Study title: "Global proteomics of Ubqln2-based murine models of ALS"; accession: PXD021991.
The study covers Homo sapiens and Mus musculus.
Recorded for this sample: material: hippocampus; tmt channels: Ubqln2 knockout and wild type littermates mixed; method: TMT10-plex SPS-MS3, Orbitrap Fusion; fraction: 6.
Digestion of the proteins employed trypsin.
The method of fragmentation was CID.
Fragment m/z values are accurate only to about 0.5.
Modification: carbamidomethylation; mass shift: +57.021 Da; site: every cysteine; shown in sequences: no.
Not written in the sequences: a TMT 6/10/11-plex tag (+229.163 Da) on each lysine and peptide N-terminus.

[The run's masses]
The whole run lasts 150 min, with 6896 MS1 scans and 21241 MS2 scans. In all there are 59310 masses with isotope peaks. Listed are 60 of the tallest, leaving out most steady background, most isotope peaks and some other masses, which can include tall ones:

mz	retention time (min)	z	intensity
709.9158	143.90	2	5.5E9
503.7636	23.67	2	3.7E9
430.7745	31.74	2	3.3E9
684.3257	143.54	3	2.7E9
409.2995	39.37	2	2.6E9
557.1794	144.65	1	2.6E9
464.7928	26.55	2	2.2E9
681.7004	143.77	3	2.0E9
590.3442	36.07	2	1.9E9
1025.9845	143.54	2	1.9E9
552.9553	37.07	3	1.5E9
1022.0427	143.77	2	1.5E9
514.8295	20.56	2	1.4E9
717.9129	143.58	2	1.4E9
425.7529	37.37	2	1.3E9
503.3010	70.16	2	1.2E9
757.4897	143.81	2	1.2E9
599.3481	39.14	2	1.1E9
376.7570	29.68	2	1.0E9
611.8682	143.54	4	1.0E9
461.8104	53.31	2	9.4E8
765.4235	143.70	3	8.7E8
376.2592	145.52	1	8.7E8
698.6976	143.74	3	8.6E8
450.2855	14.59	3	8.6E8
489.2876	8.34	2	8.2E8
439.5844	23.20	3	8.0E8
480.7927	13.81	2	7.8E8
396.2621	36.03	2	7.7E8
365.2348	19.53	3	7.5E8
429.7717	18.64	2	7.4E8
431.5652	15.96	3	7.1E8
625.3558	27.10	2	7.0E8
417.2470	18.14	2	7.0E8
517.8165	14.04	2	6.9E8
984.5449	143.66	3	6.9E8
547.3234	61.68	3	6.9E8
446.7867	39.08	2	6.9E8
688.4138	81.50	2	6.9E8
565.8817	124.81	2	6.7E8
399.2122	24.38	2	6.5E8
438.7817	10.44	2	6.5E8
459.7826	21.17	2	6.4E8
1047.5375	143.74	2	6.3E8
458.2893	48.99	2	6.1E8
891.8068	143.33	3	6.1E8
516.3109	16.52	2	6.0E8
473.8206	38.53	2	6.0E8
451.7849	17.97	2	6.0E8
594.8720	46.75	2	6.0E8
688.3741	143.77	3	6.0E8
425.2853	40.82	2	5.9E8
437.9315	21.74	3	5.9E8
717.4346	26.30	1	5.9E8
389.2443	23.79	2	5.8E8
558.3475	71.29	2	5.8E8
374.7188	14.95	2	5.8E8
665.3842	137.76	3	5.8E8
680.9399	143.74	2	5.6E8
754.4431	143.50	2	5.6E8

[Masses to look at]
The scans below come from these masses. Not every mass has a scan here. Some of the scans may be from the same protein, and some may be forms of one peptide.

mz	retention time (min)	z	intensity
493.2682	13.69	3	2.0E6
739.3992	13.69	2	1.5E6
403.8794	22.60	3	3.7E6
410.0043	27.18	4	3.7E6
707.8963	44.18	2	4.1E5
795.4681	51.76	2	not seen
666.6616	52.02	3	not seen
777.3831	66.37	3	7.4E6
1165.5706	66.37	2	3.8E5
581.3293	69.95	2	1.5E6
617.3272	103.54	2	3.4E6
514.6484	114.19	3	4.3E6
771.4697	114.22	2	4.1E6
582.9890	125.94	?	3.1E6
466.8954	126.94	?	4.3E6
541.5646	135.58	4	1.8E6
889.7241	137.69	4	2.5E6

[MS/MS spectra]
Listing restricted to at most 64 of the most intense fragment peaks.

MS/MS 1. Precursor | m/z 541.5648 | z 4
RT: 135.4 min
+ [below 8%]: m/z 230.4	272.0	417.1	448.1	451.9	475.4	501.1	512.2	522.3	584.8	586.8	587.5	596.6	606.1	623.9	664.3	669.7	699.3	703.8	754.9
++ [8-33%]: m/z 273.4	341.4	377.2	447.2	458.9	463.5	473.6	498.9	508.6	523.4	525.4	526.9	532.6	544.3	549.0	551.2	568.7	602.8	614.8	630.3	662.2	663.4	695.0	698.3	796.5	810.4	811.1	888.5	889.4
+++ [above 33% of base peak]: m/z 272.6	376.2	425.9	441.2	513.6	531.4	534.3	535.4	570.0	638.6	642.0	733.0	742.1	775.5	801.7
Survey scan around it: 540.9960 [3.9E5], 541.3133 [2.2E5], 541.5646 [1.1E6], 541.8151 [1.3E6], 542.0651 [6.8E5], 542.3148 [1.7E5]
Marked peaks: y1 at 376.2 | y2 at 447.2 | y3 at 544.3 | y3^2+ at 272.6 | y6^2+ at 441.2 | y7^2+ at 498.9 | y8^2+ at 534.3 | y9^2+ at 570.0 | y10^2+ at 638.6 | y10^3+ at 425.9 | y11^2+ at 695.0 | y11^3+ at 463.5 | b4 at 662.2 | b6 at 888.5 | b8^2+ at 549.0 | b9^2+ at 584.8 | b10^2+ at 642.0 | b11^2+ at 698.3 | b12^2+ at 742.1 | b13^2+ at 810.4 | y8-H2O^2+ at 525.4 | b12-H2O^2+ at 733.0 | y1 M+1 at 377.2 | y2 M+1 at 448.1 | b4 M+1 at 663.4 | b6 M+1 at 889.4
Putative IDs: {"TMSLILHAADISHPAK": 0.99}

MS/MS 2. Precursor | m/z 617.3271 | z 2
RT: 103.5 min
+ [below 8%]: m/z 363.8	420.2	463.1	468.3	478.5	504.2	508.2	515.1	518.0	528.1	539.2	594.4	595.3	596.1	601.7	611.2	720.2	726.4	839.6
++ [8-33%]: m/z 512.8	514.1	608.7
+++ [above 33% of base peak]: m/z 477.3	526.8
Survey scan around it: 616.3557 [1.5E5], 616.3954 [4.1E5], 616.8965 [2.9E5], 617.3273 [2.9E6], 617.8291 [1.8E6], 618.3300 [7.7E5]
Marked peaks: y6 at 720.2 | b2 at 514.1 | b3 at 611.2 | b4 at 726.4 | b4^2+ at 363.8 | b6^2+ at 477.3 | b7^2+ at 526.8 | b2 M+1 at 515.1
Putative IDs: {"FHPDINVY": 0.99}

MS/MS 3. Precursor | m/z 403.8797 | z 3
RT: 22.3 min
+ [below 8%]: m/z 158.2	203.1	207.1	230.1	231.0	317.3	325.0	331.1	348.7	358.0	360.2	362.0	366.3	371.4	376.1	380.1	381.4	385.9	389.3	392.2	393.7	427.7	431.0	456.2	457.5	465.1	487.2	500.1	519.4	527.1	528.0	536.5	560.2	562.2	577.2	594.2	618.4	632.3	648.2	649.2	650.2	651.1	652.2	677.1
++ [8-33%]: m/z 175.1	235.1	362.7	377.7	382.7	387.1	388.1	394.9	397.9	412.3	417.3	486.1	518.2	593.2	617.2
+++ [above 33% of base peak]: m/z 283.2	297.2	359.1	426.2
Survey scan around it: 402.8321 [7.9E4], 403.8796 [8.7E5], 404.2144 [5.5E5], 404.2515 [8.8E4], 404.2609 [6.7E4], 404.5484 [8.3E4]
Marked peaks: y1 at 175.1 | y3 at 387.1 | y4 at 486.1 | y5 at 617.2 | y6^2+ at 377.7 | y7^2+ at 426.2 | b1 at 359.1 | b2 at 456.2 | b3 at 593.2 | b3^2+ at 297.2 | b4^2+ at 362.7 | b5^2+ at 412.3 | b7^2+ at 518.2 | y7-H2O^2+ at 417.3 | a1 at 331.1 | y4-NH3^2+ or y4-H2O^2+ at 235.1 | parent-H2O^3+ at 397.9 | b1 M+1 at 360.2 | y3 M+1 at 388.1 | y4 M+1 at 487.2 | b3 M+1 at 594.2 | y5 M+1 at 618.4
Putative IDs: {"EPHMVPDR": 0.99}

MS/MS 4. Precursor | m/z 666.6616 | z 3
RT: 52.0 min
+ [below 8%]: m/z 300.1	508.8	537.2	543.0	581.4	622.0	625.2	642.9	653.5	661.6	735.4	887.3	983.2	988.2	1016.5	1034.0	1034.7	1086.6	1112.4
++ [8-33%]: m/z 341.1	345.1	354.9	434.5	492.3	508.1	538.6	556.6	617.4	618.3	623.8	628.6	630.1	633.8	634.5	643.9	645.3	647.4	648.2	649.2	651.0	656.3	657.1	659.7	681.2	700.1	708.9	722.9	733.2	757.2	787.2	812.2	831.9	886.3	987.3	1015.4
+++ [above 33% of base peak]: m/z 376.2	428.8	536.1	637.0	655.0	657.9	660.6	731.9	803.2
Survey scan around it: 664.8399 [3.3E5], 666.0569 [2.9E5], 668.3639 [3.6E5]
Marked peaks: y1 at 376.2 | y2 at 536.1 | y3 at 637.0 | y6 at 983.2 | y6^2+ at 492.3 | y7 at 1112.4 | y7^2+ at 556.6 | b4 at 700.1 | b5 at 787.2 | b6 at 886.3 | b7 at 1015.4 | b7^2+ at 508.1 | b10^2+ at 681.2 | b11^2+ at 731.9 | b6-H2O^2+ at 434.5 | b11-H2O^2+ at 722.9 | parent-H2O^3+ at 660.6 | y2 M+1 at 537.2 | b6 M+1 at 887.3 | b7 M+1 at 1016.5
Putative IDs: {"ENQVSVECDATCK": 0.99}

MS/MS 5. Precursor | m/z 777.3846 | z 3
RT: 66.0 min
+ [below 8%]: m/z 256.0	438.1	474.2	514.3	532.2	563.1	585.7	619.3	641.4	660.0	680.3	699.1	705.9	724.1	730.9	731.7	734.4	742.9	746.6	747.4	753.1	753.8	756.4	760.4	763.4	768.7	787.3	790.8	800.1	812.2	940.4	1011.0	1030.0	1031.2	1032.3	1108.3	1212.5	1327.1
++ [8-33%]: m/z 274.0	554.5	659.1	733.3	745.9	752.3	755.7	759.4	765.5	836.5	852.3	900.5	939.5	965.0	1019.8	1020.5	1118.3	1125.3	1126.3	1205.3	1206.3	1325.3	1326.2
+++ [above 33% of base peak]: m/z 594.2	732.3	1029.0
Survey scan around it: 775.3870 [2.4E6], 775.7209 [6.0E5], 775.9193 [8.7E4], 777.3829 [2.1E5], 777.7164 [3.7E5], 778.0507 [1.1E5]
Marked peaks: y3 at 274.0 | y6 at 659.1 | y7 at 787.3 | y10 at 1125.3 | y11 at 1212.5 | b3 at 532.2 | b4 at 619.3 | b5 at 732.3 | b9 at 1118.3 | b10 at 1205.3 | b14^2+ at 836.5 | b16^2+ at 965.0 | b17^2+ at 1029.0 | y3-H2O at 256.0 | b6-NH3 at 812.2 | b10-H2O^2+ at 594.2 | b13-H2O^2+ at 763.4 | b17-H2O^2+ at 1019.8 | b15^2+ or y8 at 900.5 | y6 M+1 at 660.0 | b5 M+1 at 733.3 | y10 M+1 at 1126.3 | b10 M+1 at 1206.3
Putative IDs: {"SSQSLPSDSSPQLQQEQPTG": 0.99}

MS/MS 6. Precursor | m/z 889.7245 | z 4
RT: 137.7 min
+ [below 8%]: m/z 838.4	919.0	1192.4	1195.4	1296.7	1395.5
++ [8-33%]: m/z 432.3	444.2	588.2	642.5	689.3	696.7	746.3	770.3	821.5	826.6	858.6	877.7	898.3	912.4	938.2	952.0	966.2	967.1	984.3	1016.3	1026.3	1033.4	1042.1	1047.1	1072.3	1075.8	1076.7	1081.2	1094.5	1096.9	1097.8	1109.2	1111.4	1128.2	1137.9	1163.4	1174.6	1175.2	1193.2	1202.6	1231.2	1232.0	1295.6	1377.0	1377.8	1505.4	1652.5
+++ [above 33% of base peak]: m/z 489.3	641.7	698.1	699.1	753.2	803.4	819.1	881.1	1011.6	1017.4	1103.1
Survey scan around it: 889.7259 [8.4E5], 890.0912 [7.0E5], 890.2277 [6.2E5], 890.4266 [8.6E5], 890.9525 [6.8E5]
Marked peaks: y4 at 432.3 | y5 at 489.3 | y6 at 588.2 | y7 at 689.3 | y8 at 746.3 | y9 at 803.4 | y11 at 1094.5 | y20^2+ at 1017.4 | y21^2+ at 1081.2 | y22^2+ at 1137.9 | b2 at 444.2 | b5 at 770.3 | b6 at 898.3 | b9^2+ at 641.7 | b10 at 1395.5 | b12^2+ at 819.1 | b16^2+ at 1011.6 | b17^2+ at 1047.1 | b18^2+ at 1111.4 | b19^2+ at 1175.2 | b20^2+ at 1232.0 | b21^2+ at 1295.6 | b22^2+ at 1377.0 | y23-H2O^2+ at 1192.4 | b15-H2O^2+ at 967.1
Putative IDs: {"ITPTQQQQQIQLDAQAAQQLQYGGTVGTVGR": 0.99}

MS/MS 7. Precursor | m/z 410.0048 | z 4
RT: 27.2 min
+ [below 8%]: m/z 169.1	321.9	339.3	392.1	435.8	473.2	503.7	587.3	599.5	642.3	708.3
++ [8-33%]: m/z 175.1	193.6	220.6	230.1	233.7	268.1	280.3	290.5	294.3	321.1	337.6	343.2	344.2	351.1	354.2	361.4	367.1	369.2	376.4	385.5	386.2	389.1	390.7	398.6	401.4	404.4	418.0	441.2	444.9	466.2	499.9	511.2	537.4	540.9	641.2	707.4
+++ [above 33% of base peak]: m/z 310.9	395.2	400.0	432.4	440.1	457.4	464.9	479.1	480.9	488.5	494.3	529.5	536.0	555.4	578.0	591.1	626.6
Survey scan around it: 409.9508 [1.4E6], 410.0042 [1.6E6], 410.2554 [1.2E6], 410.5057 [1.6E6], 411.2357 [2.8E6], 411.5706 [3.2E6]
Marked peaks: y1 at 175.1 | y3 at 343.2 | y4 at 440.1 | y5 at 511.2 | y7 at 707.4 | y7^2+ at 354.2 | y9^2+ at 480.9 | y10^2+ at 529.5 | y11^2+ at 578.0 | y12^2+ at 626.6 | b1 at 386.2 | b1^2+ at 193.6 | b4^2+ at 339.3 | b6^3+ at 310.9 | b9^2+ at 599.5 | b9^3+ at 400.0 | b11^3+ at 464.9 | b12^3+ at 488.5 | y8^2+ or b10^3+ at 432.4 | b2-NH3 or b6^2+ at 466.2 | y4 M+1 at 441.2 | y7 M+1 at 708.3
Putative IDs: {"RPPPPRPVAPPAR": 0.99}

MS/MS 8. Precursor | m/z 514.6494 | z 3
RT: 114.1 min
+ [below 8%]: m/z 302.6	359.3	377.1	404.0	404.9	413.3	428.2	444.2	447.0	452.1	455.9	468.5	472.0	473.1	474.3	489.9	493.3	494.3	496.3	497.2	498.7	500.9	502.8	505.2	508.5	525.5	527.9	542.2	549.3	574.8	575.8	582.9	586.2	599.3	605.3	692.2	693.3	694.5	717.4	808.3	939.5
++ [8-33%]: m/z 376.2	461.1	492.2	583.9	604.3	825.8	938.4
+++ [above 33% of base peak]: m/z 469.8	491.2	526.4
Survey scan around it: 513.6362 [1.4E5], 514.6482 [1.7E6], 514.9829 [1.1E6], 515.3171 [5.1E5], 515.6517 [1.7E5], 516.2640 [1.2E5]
Marked peaks: y1 at 376.2 | y2 at 491.2 | y3 at 604.3 | y3^2+ at 302.6 | y4 at 717.4 | b4 at 599.3 | b6^2+ at 413.3 | b7 at 938.4 | b7^2+ at 469.8 | b8^2+ at 526.4 | b9^2+ at 583.9 | y2-H2O at 473.1 | b9-H2O^2+ at 574.8 | b7-H2O^2+ or b7-NH3^2+ at 461.1 | y1 M+1 at 377.1 | y2-H2O M+1 at 474.3 | y2 M+1 at 492.2 | y3 M+1 at 605.3 | b7 M+1 at 939.5
Putative IDs: {"VVNGPEILN[Deamidated]K": 0.99}

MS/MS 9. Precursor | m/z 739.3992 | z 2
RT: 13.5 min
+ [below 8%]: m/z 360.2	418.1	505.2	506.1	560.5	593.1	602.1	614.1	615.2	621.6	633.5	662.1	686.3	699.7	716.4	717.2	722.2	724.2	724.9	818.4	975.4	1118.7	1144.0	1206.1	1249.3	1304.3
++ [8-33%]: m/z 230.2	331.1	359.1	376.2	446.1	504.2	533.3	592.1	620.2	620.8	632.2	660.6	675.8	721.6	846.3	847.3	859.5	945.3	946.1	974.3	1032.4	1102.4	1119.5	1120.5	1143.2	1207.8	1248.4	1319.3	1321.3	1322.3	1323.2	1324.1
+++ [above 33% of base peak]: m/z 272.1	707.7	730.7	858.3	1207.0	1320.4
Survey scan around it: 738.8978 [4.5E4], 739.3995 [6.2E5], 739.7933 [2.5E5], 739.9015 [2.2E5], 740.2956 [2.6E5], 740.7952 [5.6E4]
Marked peaks: y1 at 376.2 | y2 at 504.2 | y3 at 632.2 | y5 at 858.3 | y6 at 945.3 | y7 at 1032.4 | y8 at 1119.5 | b1 at 359.1 | b2 at 446.1 | b3 at 533.3 | b4 at 620.2 | b5 at 717.2 | b6 at 846.3 | b7 at 974.3 | b8 at 1102.4 | y3-NH3 at 615.2 | b4-H2O at 602.1 | a1 at 331.1 | a2 at 418.1 | a6 at 818.4 | parent-H2O^2+ at 730.7 | b1 M+1 at 360.2 | b6 M+1 at 847.3 | y5 M+1 at 859.5 | b7 M+1 at 975.4 | y8 M+1 at 1120.5
Putative IDs: {"ESSSPEQQK": 0.99}

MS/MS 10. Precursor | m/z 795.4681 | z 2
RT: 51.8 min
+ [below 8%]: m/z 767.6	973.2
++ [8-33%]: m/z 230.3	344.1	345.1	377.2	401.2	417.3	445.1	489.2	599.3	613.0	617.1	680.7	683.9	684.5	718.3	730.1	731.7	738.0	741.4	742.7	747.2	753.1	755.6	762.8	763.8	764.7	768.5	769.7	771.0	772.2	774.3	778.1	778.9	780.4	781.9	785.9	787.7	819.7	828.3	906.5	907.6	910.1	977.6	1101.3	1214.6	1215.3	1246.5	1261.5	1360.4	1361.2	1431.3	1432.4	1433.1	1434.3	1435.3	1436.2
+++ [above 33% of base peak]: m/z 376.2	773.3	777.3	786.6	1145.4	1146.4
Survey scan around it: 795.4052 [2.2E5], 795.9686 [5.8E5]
Marked peaks: y1 at 376.2 | y2 at 489.2 | y4 at 718.3 | y6 at 906.5 | y7 at 977.6 | y9 at 1145.4 | y10 at 1246.5 | b1 at 344.1 | b2 at 445.1 | b9 at 1101.3 | b10 at 1214.6 | y3-H2O at 599.3 | parent-H2O^2+ at 786.6 | y1 M+1 at 377.2 | y6 M+1 at 907.6 | y9 M+1 at 1146.4
Putative IDs: {"NTPAASTTQLK": 0.99}

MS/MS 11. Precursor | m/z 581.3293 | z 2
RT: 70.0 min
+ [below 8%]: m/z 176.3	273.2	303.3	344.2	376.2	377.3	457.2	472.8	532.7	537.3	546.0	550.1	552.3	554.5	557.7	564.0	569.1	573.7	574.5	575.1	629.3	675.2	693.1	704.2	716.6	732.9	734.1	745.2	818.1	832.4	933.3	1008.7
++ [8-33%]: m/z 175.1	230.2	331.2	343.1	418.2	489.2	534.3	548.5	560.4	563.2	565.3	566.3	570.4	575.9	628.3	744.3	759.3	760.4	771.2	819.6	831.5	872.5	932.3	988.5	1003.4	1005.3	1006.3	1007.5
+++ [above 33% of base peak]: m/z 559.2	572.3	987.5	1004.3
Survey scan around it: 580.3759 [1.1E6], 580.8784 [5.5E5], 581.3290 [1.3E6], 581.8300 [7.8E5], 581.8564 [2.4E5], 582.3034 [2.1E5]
Marked peaks: y1 at 175.1 | y4 at 534.3 | y6 at 744.3 | y7 at 831.5 | b1 at 331.2 | b2 at 418.2 | b4 at 628.3 | b5 at 759.3 | b6 at 872.5 | b7 at 987.5 | y2-NH3 at 273.2 | a1 at 303.3 | parent-H2O^2+ at 572.3 | y6 M+1 at 745.2 | b5 M+1 at 760.4 | y7 M+1 at 832.4 | b7 M+1 at 988.5
Putative IDs: {"TSPLMLDR": 0.98}

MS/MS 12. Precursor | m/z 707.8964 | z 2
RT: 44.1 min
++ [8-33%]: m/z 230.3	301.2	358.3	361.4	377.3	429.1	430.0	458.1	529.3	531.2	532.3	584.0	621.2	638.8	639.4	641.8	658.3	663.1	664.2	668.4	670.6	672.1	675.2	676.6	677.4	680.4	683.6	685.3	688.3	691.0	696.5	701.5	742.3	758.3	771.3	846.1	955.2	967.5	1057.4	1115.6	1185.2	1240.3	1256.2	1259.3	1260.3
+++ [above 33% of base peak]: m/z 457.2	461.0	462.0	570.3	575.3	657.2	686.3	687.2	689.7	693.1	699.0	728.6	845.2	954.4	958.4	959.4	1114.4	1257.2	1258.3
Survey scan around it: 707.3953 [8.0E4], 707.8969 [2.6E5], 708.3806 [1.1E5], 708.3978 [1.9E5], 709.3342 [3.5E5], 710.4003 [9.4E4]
Marked peaks: y4 at 461.0 | y6 at 687.2 | y7 at 758.3 | y8 at 845.2 | y9 at 958.4 | y10 at 1057.4 | y10^2+ at 529.3 | y11 at 1114.4 | b1 at 301.2 | b3 at 457.2 | b4 at 570.3 | b5 at 657.2 | b8 at 954.4 | a3 at 429.1 | parent-H2O^2+ at 699.0 | b3 M+1 at 458.1 | b5 M+1 at 658.3 | y6 M+1 at 688.3 | y8 M+1 at 846.1 | y9 M+1 at 959.4 | y11 M+1 at 1115.6
Putative IDs: {"AGVISAPQ[Deamidated]SQAR": 0.90, "AGVISAPQSQ[Deamidated]AR": 0.05}
These differ only in where the modification sits.

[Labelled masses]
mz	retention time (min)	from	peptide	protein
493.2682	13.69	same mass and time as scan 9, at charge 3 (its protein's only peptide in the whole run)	ESSSPEQQK	Mical1 (rests on one peptide)
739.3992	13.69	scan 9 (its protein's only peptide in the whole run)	ESSSPEQQK	Mical1 (rests on one peptide)
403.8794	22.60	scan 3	EPHMVPDR	Vcan
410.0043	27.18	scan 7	RPPPPRPVAPPAR	Synj1
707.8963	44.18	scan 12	AGVISAPQ[Deamidated]SQAR (site uncertain)	Synj1
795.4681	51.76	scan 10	NTPAASTTQLK	Cc2d1a
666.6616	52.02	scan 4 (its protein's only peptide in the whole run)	ENQVSVECDATCK	Nfxl1 (rests on one peptide)
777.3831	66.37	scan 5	SSQSLPSDSSPQLQQEQPTG	Synj1
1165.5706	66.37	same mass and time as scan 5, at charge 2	SSQSLPSDSSPQLQQEQPTG	Synj1
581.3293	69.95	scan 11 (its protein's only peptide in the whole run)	TSPLMLDR	Srrm2 (rests on one peptide)
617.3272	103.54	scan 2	FHPDINVY	Vcan
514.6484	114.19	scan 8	VVNGPEILN[Deamidated]K	Nsf
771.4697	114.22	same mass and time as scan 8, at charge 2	VVNGPEILN[Deamidated]K	Nsf
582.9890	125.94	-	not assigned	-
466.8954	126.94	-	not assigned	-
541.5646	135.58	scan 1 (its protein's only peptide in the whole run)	TMSLILHAADISHPAK	Pde1a (rests on one peptide)
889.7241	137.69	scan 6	ITPTQQQQQIQLDAQAAQQLQYGGTVGTVGR	Tollip

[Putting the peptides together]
- Scans 2 and 3: 2 peptides of Versican core protein (Vcan, Q62059). These scans cover residues 374-381 and 1291-1298 of its 3357 residues.
- Scans 5, 7 and 12: 3 peptides of Synaptojanin-1 (Synj1, Q8CHC4). These scans cover residues 1104-1116, 1199-1210 and 1290-1309 of its 1574 residues.